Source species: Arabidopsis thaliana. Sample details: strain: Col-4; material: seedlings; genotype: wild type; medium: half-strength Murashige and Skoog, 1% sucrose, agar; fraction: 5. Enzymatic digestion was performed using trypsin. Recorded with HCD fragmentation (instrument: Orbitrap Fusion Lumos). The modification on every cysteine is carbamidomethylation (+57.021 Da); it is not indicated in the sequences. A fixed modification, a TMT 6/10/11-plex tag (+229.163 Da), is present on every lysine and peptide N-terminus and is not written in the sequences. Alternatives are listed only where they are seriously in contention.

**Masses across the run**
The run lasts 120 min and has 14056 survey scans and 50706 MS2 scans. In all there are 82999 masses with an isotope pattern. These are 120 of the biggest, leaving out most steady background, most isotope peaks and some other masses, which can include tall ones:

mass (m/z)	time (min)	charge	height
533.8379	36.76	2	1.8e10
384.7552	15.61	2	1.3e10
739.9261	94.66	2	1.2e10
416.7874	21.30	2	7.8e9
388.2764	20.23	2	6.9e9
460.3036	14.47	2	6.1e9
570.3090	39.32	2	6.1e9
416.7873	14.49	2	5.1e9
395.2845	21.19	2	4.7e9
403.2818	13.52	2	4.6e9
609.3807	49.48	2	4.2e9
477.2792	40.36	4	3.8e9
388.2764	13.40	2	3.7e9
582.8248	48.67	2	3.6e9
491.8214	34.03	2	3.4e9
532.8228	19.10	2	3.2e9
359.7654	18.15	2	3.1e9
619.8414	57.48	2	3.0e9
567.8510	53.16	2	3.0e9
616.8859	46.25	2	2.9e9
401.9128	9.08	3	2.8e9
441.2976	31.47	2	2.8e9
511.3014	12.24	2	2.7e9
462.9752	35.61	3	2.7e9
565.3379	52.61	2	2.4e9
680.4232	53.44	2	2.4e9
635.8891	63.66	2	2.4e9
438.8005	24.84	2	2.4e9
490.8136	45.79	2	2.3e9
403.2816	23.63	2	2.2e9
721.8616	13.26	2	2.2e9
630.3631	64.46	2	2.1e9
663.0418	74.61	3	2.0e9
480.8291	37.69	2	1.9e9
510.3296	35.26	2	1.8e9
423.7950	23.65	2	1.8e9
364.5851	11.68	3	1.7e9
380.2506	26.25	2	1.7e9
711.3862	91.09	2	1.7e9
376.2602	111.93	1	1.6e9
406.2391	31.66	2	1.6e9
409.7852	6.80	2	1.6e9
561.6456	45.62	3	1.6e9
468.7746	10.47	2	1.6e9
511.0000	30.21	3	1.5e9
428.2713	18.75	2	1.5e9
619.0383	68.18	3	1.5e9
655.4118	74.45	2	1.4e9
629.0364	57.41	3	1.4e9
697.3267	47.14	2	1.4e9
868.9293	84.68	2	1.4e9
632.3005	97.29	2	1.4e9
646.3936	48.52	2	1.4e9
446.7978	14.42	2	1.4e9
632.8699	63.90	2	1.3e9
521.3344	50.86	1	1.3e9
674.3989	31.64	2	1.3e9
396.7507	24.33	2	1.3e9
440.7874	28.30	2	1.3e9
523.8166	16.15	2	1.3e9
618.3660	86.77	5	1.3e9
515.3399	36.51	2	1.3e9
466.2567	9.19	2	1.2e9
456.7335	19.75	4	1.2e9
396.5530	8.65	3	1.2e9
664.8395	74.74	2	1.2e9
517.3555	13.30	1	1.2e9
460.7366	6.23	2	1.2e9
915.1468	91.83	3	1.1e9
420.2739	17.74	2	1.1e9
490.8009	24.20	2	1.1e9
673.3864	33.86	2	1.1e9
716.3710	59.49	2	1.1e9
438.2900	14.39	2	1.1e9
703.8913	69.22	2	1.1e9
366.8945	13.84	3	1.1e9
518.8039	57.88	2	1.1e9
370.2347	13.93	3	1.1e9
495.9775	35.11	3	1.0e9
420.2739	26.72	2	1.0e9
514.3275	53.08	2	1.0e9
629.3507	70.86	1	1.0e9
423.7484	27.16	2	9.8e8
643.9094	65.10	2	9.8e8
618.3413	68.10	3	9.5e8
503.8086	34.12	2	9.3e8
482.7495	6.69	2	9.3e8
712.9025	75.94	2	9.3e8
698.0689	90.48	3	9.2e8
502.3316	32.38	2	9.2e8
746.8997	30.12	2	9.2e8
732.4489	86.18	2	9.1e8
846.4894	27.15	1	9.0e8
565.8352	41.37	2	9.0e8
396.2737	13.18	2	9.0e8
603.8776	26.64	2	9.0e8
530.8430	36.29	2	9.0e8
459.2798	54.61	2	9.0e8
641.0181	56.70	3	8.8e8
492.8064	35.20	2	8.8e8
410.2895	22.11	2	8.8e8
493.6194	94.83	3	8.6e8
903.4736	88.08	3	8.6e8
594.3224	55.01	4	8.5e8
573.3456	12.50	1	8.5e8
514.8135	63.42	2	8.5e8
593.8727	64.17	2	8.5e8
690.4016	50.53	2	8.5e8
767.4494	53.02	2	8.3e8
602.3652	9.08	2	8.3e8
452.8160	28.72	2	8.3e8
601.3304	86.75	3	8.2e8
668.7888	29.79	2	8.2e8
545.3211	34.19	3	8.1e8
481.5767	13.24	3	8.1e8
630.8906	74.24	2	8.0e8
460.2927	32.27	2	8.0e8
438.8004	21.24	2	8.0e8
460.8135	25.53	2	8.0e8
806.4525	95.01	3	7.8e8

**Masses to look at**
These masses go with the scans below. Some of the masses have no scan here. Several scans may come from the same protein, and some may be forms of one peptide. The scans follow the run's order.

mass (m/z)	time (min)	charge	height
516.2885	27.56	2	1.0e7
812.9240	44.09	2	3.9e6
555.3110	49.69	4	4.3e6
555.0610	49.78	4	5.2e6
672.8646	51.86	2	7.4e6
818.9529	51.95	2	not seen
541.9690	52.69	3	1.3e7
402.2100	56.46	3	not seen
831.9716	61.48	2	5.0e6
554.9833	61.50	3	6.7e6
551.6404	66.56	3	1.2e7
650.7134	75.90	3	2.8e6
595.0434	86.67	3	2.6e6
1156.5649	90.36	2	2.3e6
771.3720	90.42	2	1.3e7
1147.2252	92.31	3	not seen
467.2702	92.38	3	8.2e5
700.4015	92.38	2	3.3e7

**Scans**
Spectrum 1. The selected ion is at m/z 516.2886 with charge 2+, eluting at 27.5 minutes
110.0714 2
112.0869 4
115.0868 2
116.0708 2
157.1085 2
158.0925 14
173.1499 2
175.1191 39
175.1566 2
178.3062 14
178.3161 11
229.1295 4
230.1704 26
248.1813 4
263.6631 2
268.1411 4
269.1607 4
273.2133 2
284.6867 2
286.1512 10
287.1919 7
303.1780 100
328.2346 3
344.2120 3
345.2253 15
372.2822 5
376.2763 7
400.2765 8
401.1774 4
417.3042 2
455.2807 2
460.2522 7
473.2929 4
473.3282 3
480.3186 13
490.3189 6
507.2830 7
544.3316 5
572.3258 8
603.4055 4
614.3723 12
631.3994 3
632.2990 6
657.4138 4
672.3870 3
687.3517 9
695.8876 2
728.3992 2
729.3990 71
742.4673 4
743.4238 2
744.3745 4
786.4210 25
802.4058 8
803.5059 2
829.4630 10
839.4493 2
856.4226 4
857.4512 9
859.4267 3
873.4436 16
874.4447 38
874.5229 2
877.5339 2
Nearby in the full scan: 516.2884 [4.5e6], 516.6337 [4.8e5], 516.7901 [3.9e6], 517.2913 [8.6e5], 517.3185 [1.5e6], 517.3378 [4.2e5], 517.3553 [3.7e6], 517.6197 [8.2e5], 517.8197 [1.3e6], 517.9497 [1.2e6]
Peptide candidates:
1. GLDVDGAR 95%
Source protein: Inositol polyphosphate multikinase alpha (IPK2a, Q9LY23)
Annotated peaks: 112.0869 imm. R-NH3 | 157.1085 y1-H2O | 158.0925 y1-NH3 | 175.1191 y1 | 229.1295 y2-NH3 | 230.1704 cleaved tag | 286.1512 y3-NH3 | 287.1919 b1 | 303.1780 y3 | 372.2822 a2 | 400.2765 b2 | 401.1774 y4-NH3 | 507.2830 precursor-H2O 2+ | 614.3723 b4 | 632.2990 y6 | 729.3990 b5 | 786.4210 b6 | 829.4630 a7 | 839.4493 b7-H2O | 857.4512 b7

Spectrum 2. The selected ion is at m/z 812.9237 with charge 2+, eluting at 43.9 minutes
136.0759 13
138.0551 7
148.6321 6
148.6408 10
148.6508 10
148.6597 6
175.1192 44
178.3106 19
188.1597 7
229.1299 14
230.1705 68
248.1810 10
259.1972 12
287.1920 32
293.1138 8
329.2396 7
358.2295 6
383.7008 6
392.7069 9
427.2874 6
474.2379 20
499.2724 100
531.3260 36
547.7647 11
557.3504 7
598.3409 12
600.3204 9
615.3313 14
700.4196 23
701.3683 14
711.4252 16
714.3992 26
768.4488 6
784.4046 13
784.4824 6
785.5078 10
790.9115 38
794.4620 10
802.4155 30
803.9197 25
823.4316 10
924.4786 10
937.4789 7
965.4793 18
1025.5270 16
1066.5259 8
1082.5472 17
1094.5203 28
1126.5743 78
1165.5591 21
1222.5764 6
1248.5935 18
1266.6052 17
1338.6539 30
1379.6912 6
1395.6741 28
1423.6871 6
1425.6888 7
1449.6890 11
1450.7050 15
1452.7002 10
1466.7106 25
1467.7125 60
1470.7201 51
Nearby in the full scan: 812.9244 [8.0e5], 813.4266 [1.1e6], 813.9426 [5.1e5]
Peptide candidates:
1. GPDTTTYEATIAR 99%
Source protein: Homogentisate 1,2-dioxygenase (HGO, Q9ZRA2)
Annotated peaks: 136.0759 imm. Y | 175.1192 y1 | 229.1299 y2-NH3 | 230.1705 cleaved tag | 259.1972 a1 | 287.1920 b1 | 293.1138 internal YE | 499.2724 b3 | 531.3260 y5 | 600.3204 b4 | 701.3683 b5 | 784.4046 b6-H2O | 802.4155 b6 | 803.9197 precursor-H2O 2+ | 823.4316 y7 | 924.4786 y8 | 937.4789 a7 | 965.4793 b7 | 1025.5270 y9 | 1066.5259 a8 | 1094.5203 b8 | 1126.5743 y10 | 1165.5591 b9 | 1248.5935 b10-H2O | 1266.6052 b10 | 1338.6539 y12 | 1379.6912 b11

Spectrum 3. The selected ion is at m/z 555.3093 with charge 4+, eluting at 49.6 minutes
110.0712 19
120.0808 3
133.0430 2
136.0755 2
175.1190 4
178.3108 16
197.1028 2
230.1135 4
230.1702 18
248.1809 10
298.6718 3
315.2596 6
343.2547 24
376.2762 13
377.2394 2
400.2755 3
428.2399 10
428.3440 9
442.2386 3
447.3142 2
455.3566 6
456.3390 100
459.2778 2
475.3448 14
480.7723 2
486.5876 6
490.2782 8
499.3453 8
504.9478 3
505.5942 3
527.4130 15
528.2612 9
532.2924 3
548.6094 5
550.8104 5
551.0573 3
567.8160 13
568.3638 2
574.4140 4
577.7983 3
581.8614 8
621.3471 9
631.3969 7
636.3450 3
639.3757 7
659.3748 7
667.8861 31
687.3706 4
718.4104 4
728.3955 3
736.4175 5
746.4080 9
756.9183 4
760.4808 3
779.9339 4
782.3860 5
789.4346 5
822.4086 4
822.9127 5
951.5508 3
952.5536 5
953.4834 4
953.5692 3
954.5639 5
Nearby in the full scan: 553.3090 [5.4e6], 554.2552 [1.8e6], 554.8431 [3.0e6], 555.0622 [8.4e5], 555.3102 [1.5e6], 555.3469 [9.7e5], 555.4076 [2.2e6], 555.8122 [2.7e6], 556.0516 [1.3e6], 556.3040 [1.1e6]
Peptide candidates:
1. LGVCSHGDVIYRPSAK as its M+1 isotope 90%
Source protein: Lung seven transmembrane receptor family protein (At1g72480, Q9C9E6)
Annotated peaks: 110.0712 imm. H | 133.0430 imm. C(cam) | 136.0755 imm. Y | 230.1702 cleaved tag | 315.2596 a1 | 343.2547 b1 | 376.2762 y1 | 400.2755 b2 | 442.2386 b6 2+ | 447.3142 y2 | 499.3453 b3 | 528.2612 b8 2+ | 550.8104 precursor-NH3 4+ | 551.0573 precursor-NH3 4+ isotope | 577.7983 b9 2+ | 581.8614 y8 2+ | 631.3969 y4 | 639.3757 y9 2+ | 659.3748 b4 | 667.8861 y10 2+ | 718.4104 a5 | 728.3955 b5-H2O | 736.4175 y11 2+ | 746.4080 b5 | 779.9339 y12 2+

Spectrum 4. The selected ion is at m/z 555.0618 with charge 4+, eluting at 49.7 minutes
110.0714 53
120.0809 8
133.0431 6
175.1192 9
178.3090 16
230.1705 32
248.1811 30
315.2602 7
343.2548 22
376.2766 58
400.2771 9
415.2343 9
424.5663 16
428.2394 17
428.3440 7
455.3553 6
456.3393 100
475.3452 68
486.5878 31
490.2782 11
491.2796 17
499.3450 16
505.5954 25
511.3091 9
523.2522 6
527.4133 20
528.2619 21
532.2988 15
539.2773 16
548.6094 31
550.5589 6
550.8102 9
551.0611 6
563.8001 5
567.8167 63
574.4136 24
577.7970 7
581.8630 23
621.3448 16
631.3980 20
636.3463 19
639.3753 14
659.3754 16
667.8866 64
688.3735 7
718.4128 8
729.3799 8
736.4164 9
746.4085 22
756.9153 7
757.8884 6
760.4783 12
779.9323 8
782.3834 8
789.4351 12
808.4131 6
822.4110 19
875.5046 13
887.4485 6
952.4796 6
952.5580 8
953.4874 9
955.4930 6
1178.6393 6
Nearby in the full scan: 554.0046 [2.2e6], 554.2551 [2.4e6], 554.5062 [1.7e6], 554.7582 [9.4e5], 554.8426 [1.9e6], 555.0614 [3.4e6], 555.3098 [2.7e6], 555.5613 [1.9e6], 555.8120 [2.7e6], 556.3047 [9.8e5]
Peptide candidates:
1. LGVCSHGDVIYRPSAK 99%
Source protein: Lung seven transmembrane receptor family protein (At1g72480, Q9C9E6)
Annotated peaks: 110.0714 imm. H | 133.0431 imm. C(cam) | 230.1705 cleaved tag | 315.2602 a1 | 343.2548 b1 | 376.2766 y1 | 400.2771 b2 | 491.2796 y11 3+ | 499.3450 b3 | 528.2619 b8 2+ | 550.5589 precursor-H2O 4+ | 550.8102 precursor-NH3 4+ | 551.0611 precursor-NH3 4+ isotope | 577.7970 b9 2+ | 581.8630 y8 2+ | 631.3980 y4 | 639.3753 y9 2+ | 659.3754 b4 | 667.8866 y10 2+ | 718.4128 a5 | 736.4164 y11 2+ | 746.4085 b5 | 779.9323 y12 2+
Looks chimeric with: VYEPAFR (2+), giving 175.1192 y1 | 490.2782 y4 | 621.3448 b3 | 782.3834 y6 | 789.4351 b5

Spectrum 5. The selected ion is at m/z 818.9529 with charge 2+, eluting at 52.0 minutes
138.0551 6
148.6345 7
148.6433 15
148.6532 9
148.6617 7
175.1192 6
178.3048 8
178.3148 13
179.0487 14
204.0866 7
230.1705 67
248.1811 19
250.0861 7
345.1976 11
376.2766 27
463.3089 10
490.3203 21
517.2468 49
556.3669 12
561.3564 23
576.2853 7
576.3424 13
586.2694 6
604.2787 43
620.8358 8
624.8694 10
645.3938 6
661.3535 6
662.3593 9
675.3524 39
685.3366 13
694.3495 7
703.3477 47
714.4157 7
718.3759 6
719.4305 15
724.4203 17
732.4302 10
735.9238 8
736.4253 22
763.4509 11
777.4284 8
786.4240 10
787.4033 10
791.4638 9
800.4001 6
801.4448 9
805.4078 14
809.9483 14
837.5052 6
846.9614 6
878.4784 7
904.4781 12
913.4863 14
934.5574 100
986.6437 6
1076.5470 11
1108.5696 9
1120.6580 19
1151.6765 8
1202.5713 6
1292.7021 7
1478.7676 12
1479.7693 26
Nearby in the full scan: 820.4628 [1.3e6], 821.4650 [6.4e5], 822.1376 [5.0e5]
Peptide candidates:
1. DGDSVPLYANK 99%
Source protein: Transmembrane 9 superfamily member 3 (TMN3, Q9ZPS7)
Annotated peaks: 230.1705 cleaved tag | 345.1976 b1 | 376.2766 y1 | 490.3203 y2 | 517.2468 b3 | 561.3564 y3 | 576.2853 a4 | 586.2694 b4-H2O | 604.2787 b4 | 675.3524 a5 | 685.3366 b5-H2O | 703.3477 b5 | 724.4203 y4 | 800.4001 b6 | 809.9483 precursor-H2O 2+ | 837.5052 y5 | 913.4863 b7 | 934.5574 y6 | 1076.5470 b8 | 1120.6580 y8 | 1292.7021 y10

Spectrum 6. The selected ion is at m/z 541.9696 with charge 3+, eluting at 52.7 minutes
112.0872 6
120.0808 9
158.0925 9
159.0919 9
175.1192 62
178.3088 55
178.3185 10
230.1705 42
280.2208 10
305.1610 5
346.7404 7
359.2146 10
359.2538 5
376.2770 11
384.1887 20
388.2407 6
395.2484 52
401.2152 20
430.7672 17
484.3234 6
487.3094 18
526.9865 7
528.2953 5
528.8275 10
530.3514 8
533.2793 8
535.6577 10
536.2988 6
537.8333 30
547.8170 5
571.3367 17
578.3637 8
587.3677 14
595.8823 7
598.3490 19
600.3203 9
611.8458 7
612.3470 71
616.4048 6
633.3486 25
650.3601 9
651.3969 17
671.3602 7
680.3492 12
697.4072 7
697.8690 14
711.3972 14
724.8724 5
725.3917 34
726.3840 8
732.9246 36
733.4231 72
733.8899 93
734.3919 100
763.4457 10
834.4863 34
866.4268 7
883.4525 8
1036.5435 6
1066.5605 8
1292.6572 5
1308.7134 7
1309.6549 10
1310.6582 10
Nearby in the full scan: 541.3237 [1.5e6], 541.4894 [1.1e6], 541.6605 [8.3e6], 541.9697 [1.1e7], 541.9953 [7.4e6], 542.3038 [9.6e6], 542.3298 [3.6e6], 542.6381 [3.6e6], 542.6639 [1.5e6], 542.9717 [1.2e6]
Peptide candidates:
1. ESSFWKPER 98%
Source protein: Inositol polyphosphate multikinase alpha (IPK2a, Q9LY23)
Annotated peaks: 112.0872 imm. R-NH3 | 120.0808 imm. F | 158.0925 y1-NH3 | 159.0919 imm. W | 175.1192 y1 | 230.1705 cleaved tag | 359.2146 b1 | 384.1887 y3-NH3 | 401.2152 y3 | 533.2793 b3 | 536.2988 precursor-NH3 3+ | 612.3470 b6 2+ | 633.3486 y8 2+ | 680.3492 b4 | 725.3917 b8 2+ | 866.4268 b5
Looks chimeric with: KSDALTVQFR (3+), giving 650.3601 y5 | 763.4457 y6 | 834.4863 y7 | 1036.5435 y9

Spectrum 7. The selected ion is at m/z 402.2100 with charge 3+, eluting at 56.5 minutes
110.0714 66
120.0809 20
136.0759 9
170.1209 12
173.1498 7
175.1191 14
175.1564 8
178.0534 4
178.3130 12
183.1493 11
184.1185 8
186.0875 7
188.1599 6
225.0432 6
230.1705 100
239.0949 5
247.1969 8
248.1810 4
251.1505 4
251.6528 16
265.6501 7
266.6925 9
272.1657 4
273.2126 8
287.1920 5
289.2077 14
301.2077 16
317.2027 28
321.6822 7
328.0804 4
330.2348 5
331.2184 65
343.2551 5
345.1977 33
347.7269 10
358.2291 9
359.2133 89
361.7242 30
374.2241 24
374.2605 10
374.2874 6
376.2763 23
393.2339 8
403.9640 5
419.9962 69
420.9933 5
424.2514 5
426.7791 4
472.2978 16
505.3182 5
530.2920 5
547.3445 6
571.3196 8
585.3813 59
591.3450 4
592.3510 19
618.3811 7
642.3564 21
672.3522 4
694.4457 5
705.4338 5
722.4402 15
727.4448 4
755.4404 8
Peptide candidates:
1. HGFAIHMY 25%
Source protein: Homogentisate 1,2-dioxygenase (HGO, Q9ZRA2), if the peptide is right
Annotated peaks: 110.0714 imm. H | 120.0809 imm. F | 136.0759 imm. Y | 184.1185 b1 2+ | 230.1705 cleaved tag | 321.6822 b4 2+ | 424.2514 b2 | 571.3196 b3 | 642.3564 b4 | 727.4448 a5 | 755.4404 b5

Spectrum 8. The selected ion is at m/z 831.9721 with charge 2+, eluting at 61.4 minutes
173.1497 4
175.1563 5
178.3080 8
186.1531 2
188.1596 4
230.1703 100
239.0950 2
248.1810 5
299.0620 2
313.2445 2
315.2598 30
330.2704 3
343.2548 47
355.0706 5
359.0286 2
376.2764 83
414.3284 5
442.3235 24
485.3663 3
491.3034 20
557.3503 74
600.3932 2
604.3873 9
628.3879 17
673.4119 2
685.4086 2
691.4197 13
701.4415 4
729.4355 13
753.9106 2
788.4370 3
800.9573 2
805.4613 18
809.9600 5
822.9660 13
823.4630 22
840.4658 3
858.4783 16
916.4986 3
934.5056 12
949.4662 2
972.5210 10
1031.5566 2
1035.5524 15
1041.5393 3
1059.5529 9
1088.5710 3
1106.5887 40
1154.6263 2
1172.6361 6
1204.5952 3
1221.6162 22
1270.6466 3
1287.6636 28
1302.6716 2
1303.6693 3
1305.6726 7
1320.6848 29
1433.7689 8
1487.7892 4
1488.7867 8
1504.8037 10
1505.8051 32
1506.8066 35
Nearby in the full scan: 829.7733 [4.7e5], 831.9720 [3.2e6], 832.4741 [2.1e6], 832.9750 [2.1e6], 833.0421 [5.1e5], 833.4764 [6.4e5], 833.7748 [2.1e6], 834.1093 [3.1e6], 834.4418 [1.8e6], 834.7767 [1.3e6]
Peptide candidates:
1. IVDATENSLDK 99%
Source protein: Uncharacterized protein At2g30880 (At2g30880, O80853)
Annotated peaks: 230.1703 cleaved tag | 315.2598 a1 | 343.2548 b1 | 376.2764 y1 | 414.3284 a2 | 442.3235 b2 | 491.3034 y2 | 557.3503 b3 | 600.3932 a4 | 604.3873 y3 | 628.3879 b4 | 673.4119 y4-H2O | 691.4197 y4 | 701.4415 a5 | 729.4355 b5 | 788.4370 y5-NH3 | 805.4613 y5 | 822.9660 precursor-H2O 2+ | 823.4630 precursor-NH3 2+ | 840.4658 b6-H2O | 858.4783 b6 | 916.4986 y6-H2O | 934.5056 y6 | 972.5210 b7 | 1031.5566 a8 | 1035.5524 y7 | 1041.5393 b8-H2O | 1059.5529 b8 | 1088.5710 y8-H2O | 1106.5887 y8 | 1154.6263 b9-H2O | 1172.6361 b9 | 1204.5952 y9-NH3 | 1221.6162 y9 | 1270.6466 b10-NH3 | 1287.6636 b10 | 1302.6716 y10-H2O | 1303.6693 y10-NH3 | 1320.6848 y10

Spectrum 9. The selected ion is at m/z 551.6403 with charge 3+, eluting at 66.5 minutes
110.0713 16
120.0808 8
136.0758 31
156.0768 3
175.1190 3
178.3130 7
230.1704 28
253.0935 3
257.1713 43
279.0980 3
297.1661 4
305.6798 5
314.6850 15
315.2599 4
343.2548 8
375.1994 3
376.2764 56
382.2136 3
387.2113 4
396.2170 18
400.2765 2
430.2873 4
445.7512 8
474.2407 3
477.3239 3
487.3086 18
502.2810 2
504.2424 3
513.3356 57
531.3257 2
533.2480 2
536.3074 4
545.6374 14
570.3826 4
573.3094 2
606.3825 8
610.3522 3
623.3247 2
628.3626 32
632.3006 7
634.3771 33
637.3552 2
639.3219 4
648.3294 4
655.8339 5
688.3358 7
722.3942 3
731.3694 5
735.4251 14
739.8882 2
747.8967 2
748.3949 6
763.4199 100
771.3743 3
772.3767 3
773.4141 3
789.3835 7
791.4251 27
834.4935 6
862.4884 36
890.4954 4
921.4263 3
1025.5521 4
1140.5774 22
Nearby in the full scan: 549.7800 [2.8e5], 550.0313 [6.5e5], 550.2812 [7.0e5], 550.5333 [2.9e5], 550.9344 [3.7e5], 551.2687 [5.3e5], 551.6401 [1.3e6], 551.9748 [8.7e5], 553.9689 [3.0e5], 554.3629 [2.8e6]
Peptide candidates:
1. ISGFEVYDHK 99%
Source protein: Inositol polyphosphate multikinase alpha (IPK2a, Q9LY23)
Annotated peaks: 110.0713 imm. H | 120.0808 imm. F | 136.0758 imm. Y | 230.1704 cleaved tag | 253.0935 internal DH | 257.1713 y2 2+ | 279.0980 internal YD | 305.6798 y3-H2O 2+ | 314.6850 y3 2+ | 315.2599 a1 | 343.2548 b1 | 376.2764 y1 | 387.2113 y4-H2O 2+ | 396.2170 y4 2+ | 430.2873 b2 | 445.7512 y5 2+ | 487.3086 b3 | 513.3356 y2 | 545.6374 precursor-H2O 3+ | 606.3825 a4 | 610.3522 y3-H2O | 628.3626 y3 | 634.3771 b4 | 639.3219 b9 2+ | 655.8339 y9 2+ | 735.4251 a5 | 763.4199 b5 | 773.4141 y4-H2O | 791.4251 y4 | 834.4935 a6 | 862.4884 b6 | 890.4954 y5 | 1025.5521 b7 | 1140.5774 b8
Looks chimeric with: DEVDTMVQEAER (3+), giving 175.1190 y1 | 375.1994 y3 | 474.2407 b2 | 504.2424 y4 | 573.3094 b3 | 632.3006 y5 | 688.3358 b4 | 731.3694 y6 | 789.3835 b5

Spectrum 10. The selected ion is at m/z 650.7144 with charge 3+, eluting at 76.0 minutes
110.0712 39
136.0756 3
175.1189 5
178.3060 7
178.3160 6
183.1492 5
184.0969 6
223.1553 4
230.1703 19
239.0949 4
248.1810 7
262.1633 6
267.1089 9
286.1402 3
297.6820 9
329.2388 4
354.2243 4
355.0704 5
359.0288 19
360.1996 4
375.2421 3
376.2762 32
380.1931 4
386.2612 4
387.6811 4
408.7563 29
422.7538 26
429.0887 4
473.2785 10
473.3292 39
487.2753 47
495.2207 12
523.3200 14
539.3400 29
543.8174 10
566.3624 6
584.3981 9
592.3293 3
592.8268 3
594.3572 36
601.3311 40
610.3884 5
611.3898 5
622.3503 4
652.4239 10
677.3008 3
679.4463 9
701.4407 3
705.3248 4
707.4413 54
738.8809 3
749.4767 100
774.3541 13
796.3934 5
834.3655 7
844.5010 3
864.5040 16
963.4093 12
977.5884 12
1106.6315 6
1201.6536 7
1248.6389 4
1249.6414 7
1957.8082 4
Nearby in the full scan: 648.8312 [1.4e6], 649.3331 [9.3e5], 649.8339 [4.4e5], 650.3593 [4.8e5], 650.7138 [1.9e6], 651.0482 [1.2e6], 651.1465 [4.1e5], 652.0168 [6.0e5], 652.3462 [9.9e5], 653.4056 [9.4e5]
Peptide candidates:
1. VGHALHELDPLYK 99%
Source protein: Phytanoyl-CoA dioxygenase (PAHX, Q9ZVF6)
Annotated peaks: 110.0712 imm. H | 136.0756 imm. Y | 230.1703 cleaved tag | 262.1633 b3 2+ | 267.1089 internal HE | 297.6820 b4 2+ | 329.2388 b1 | 354.2243 b5 2+ | 375.2421 y4 2+ | 376.2762 y1 | 380.1931 internal LHE | 386.2612 b2 | 422.7538 b6 2+ | 487.2753 b7 2+ | 495.2207 internal HELD | 523.3200 b3 | 539.3400 y2 | 543.8174 b8 2+ | 566.3624 a4 | 592.3293 b9-H2O 2+ | 592.8268 b9-H2O 2+ isotope | 594.3572 b4 | 601.3311 b9 2+ | 622.3503 y8 2+ | 652.4239 y3 | 679.4463 a5 | 707.4413 b5 | 749.4767 y4 | 844.5010 b6 | 864.5040 y5 | 977.5884 y6 | 1106.6315 y7 | 1201.6536 b9

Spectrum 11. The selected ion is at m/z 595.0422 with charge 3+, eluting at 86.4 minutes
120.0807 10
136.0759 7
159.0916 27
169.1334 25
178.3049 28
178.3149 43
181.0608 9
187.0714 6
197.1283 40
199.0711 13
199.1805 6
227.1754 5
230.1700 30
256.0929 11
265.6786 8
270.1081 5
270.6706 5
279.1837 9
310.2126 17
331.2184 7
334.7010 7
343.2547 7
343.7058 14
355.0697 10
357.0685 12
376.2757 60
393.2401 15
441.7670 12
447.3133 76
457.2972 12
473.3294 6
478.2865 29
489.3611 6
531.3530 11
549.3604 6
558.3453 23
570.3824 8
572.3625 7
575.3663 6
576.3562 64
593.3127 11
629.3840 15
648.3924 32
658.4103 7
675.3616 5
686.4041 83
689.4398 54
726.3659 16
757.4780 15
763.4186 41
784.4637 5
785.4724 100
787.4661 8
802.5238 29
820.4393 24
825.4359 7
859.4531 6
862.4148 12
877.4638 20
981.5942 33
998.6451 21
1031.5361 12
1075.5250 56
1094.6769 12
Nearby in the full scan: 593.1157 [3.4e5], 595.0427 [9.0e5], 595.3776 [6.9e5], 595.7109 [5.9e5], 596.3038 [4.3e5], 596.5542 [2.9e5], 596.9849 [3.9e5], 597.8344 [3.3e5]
Peptide candidates:
1. INTQVPVILEAK 99%
Source protein: Elongator complex protein 4 (ELP4, Q9C778)
Annotated peaks: 169.1334 internal VP-CO | 197.1283 internal VP | 199.1805 internal IL-CO | 227.1754 internal IL | 230.1700 cleaved tag | 310.2126 internal PVI | 343.2547 b1 | 376.2757 y1 | 447.3133 y2 | 457.2972 b2 | 549.3604 y8 2+ | 558.3453 b3 | 576.3562 y3 | 658.4103 a4 | 686.4041 b4 | 689.4398 y4 | 757.4780 a5 | 785.4724 b5 | 802.5238 y5 | 981.5942 b7 | 998.6451 y7 | 1094.6769 b8

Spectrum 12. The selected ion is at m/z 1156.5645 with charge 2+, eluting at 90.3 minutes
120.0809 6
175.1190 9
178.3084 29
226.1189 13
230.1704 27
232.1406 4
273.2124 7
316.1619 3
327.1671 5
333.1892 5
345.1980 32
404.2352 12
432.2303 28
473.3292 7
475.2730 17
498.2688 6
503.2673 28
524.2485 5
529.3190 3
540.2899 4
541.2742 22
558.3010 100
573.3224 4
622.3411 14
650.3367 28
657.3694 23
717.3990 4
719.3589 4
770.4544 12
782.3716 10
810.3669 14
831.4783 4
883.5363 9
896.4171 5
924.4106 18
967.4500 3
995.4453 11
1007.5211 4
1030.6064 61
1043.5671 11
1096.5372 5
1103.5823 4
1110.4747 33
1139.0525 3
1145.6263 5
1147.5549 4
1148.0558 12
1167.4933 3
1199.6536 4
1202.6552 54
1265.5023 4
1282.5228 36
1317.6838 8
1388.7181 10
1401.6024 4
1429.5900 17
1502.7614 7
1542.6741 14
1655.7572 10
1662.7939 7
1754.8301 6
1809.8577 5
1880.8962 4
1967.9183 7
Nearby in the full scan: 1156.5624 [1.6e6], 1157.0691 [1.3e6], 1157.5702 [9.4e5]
Peptide candidates:
1. DSAFCNADGDFLLVPQTGR 99%
Source protein: Homogentisate 1,2-dioxygenase (HGO, Q9ZRA2)
Annotated peaks: 120.0809 imm. F | 175.1190 y1 | 226.1189 internal PQ | 230.1704 cleaved tag | 232.1406 y2 | 316.1619 y3-NH3 | 327.1671 internal PQT | 333.1892 y3 | 345.1980 b1 | 404.2352 a2 | 432.2303 b2 | 475.2730 a3 | 503.2673 b3 | 540.2899 y5-H2O | 541.2742 y5-NH3 | 558.3010 y5 | 573.3224 y10 2+ | 622.3411 a4 | 650.3367 b4 | 657.3694 y6 | 770.4544 y7 | 782.3716 a5 | 810.3669 b5 | 883.5363 y8 | 896.4171 a6 | 924.4106 b6 | 967.4500 a7 | 995.4453 b7 | 1030.6064 y9 | 1110.4747 b8 | 1145.6263 y10 | 1147.5549 precursor-H2O 2+ | 1148.0558 precursor-NH3 2+ | 1167.4933 b9 | 1202.6552 y11 | 1265.5023 b10-NH3 | 1282.5228 b10 | 1317.6838 y12 | 1388.7181 y13 | 1401.6024 a11 | 1429.5900 b11 | 1502.7614 y14 | 1542.6741 b12 | 1655.7572 b13 | 1662.7939 y15 | 1754.8301 b14 | 1809.8577 y16 | 1880.8962 y17 | 1967.9183 y18

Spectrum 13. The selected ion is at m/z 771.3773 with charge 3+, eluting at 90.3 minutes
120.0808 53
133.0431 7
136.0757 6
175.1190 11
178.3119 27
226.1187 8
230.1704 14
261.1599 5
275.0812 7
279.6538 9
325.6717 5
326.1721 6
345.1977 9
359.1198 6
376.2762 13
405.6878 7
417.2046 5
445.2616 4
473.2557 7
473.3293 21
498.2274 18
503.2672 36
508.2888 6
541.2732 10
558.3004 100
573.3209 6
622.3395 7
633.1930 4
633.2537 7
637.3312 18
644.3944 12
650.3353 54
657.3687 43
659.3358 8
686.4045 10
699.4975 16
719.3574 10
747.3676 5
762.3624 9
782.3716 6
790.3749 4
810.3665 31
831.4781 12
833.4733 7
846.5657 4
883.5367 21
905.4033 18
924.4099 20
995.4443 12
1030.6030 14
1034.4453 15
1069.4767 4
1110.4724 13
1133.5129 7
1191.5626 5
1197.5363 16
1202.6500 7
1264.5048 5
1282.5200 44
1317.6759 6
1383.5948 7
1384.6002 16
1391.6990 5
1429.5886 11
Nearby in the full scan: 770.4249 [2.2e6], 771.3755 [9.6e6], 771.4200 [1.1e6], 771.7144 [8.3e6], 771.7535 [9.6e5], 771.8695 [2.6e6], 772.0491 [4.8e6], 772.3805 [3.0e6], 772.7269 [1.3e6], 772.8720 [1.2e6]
The same neutral mass as scan 12, in a different charge state and at about the same time. Recurring here: scan 12's y1, y5, y6, y8, y9, y10 2+, y11 and y12.
Peptide candidates:
1. DSAFCNADGDFLLVPQTGR 99%
Source protein: Homogentisate 1,2-dioxygenase (HGO, Q9ZRA2)
Annotated peaks: 120.0808 imm. F | 133.0431 imm. C(cam) | 175.1190 y1 | 226.1187 internal PQ | 230.1704 cleaved tag | 261.1599 internal FL | 275.0812 internal CN | 279.6538 y5 2+ | 345.1977 b1 | 359.1198 internal ADGD | 503.2672 b3 | 541.2732 y5-NH3 | 558.3004 y5 | 573.3209 y10 2+ | 622.3395 a4 | 650.3353 b4 | 657.3687 y6 | 782.3716 a5 | 810.3665 b5 | 883.5367 y8 | 924.4099 b6 | 995.4443 b7 | 1030.6030 y9 | 1110.4724 b8 | 1202.6500 y11 | 1264.5048 b10-H2O | 1282.5200 b10 | 1317.6759 y12 | 1429.5886 b11
Looks chimeric with: DGAWMDEVFSR (2+), giving 473.2557 b3 | 508.2888 y4 | 637.3312 y5 | 659.3358 b4 | 790.3749 b5 | 905.4033 b6 | 1034.4453 b7 | 1069.4767 y8 | 1133.5129 b8 | 1197.5363 y10

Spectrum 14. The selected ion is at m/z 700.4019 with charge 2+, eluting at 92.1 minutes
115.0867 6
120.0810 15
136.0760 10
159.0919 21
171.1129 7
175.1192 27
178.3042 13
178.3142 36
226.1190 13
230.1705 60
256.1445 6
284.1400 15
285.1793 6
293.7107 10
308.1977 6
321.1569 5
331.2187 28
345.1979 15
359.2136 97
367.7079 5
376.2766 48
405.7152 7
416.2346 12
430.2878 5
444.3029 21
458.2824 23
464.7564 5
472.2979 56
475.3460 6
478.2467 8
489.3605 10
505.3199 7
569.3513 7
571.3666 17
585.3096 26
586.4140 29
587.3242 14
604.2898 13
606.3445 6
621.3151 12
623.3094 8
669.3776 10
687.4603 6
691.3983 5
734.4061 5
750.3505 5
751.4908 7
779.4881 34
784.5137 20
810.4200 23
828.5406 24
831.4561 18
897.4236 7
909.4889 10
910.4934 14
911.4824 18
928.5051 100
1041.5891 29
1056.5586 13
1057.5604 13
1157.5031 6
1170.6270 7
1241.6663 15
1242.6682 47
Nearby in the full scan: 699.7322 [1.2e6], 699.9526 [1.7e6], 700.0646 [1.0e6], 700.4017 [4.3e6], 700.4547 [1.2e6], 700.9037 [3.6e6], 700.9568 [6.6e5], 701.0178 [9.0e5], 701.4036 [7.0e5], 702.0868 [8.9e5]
Peptide candidates:
1. EIPPLPWYR 99%
Source protein: Transmembrane 9 superfamily member 3 (TMN3, Q9ZPS7) (or a close relative)
Annotated peaks: 136.0760 imm. Y | 159.0919 imm. W | 175.1192 y1 | 230.1705 cleaved tag | 256.1445 internal PW-CO | 284.1400 internal PW | 308.1977 internal IPP | 321.1569 y2-NH3 | 331.2187 a1 | 359.2136 b1 | 367.7079 y5 2+ | 416.2346 y6 2+ | 444.3029 a2 | 464.7564 y7 2+ | 472.2979 b2 | 569.3513 b3 | 604.2898 y4-NH3 | 621.3151 y4 | 691.3983 precursor-H2O 2+ | 734.4061 y5 | 751.4908 a5 | 779.4881 b5 | 831.4561 y6 | 911.4824 y7-NH3 | 928.5051 y7 | 1041.5891 y8

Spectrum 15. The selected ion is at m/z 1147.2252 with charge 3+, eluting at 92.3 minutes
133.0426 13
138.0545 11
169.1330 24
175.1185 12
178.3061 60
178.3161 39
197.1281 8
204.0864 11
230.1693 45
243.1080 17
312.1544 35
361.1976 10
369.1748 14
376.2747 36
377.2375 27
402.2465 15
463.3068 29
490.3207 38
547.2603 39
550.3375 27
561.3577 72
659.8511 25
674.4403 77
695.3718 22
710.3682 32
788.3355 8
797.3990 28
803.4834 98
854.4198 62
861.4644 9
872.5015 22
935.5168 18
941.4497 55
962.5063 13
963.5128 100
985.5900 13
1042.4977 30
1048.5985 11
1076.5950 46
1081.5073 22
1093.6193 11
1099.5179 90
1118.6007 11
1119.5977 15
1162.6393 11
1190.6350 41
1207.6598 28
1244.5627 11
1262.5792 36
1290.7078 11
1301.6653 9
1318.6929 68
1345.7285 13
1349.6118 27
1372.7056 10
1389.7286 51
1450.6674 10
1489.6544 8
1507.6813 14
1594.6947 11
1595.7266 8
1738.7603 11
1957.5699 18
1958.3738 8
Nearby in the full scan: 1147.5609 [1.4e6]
Peptide candidates:
1. FLALECLNQAPVDGSSGTSYGTSGSCSSK as its M+1 isotope 99%
Source protein: Elongator complex protein 4 (ELP4, Q9C778)
Annotated peaks: 133.0426 imm. C(cam) | 169.1330 internal PV-CO | 197.1281 internal PV | 230.1693 cleaved tag | 243.1080 internal NQ | 312.1544 internal PVD | 369.1748 internal PVDG | 376.2747 y1 | 377.2375 b1 | 463.3068 y2 | 490.3207 b2 | 550.3375 y3 | 561.3577 b3 | 674.4403 b4 | 710.3682 y4 | 797.3990 y5 | 803.4834 b5 | 854.4198 y6 | 935.5168 a6 | 941.4497 y7 | 963.5128 b6 | 1042.4977 y8 | 1048.5985 a7 | 1076.5950 b7 | 1081.5073 y9-H2O | 1099.5179 y9 | 1162.6393 a8 | 1190.6350 b8 | 1244.5627 y10-H2O | 1262.5792 y10 | 1290.7078 a9 | 1301.6653 b9-NH3 | 1318.6929 b9 | 1349.6118 y11 | 1372.7056 b10-NH3 | 1389.7286 b10 | 1450.6674 y12 | 1507.6813 y13 | 1738.7603 y16

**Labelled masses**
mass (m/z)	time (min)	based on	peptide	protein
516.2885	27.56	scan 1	GLDVDGAR	IPK2a
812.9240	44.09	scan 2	GPDTTTYEATIAR	HGO
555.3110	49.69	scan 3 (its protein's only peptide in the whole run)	LGVCSHGDVIYRPSAK as its M+1 isotope	Lung seven transmembrane receptor family protein (Q9C9E6) (rests on one peptide)
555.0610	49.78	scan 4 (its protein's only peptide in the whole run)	LGVCSHGDVIYRPSAK	Lung seven transmembrane receptor family protein (Q9C9E6) (rests on one peptide)
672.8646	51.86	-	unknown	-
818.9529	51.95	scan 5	DGDSVPLYANK	TMN3
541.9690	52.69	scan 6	ESSFWKPER	IPK2a
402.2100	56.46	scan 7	HGFAIHMY (only a guess)	HGO, if the peptide is right
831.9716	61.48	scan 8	IVDATENSLDK	Uncharacterized protein At2g30880 (O80853)
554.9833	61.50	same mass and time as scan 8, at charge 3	IVDATENSLDK	Uncharacterized protein At2g30880 (O80853)
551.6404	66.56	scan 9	ISGFEVYDHK	IPK2a
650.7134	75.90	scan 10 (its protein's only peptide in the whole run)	VGHALHELDPLYK	PAHX (rests on one peptide)
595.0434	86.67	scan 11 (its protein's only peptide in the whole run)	INTQVPVILEAK	ELP4 (rests on one peptide)
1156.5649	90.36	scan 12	DSAFCNADGDFLLVPQTGR	HGO
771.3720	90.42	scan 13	DSAFCNADGDFLLVPQTGR	HGO
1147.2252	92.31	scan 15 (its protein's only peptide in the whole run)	FLALECLNQAPVDGSSGTSYGTSGSCSSK as its M+1 isotope	ELP4 (rests on one peptide)
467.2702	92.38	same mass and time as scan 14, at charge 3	EIPPLPWYR	TMN3 (or a close relative)
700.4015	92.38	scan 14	EIPPLPWYR	TMN3 (or a close relative)

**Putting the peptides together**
- Scans 1, 6 and 9: 3 peptides of Inositol polyphosphate multikinase alpha (IPK2a, Q9LY23). These scans cover residues 134-152 and 157-164 of its 286 residues.
- Scans 2, 12 and 13: 2 peptides of Homogentisate 1,2-dioxygenase (HGO, Q9ZRA2). These scans cover residues 150-168 and 378-390 of its 461 residues. Scan 7 may belong here too.
- Scans 5 and 14: 2 peptides of Transmembrane 9 superfamily member 3 (TMN3, Q9ZPS7). These scans cover residues 33-43 and 439-447 of its 592 residues. 1 of the peptides could also come from a close relative.
- Scans 11 and 15: 2 peptides of Elongator complex protein 4 (ELP4, Q9C778). These scans cover residues 299-310 and 321-349 of its 355 residues.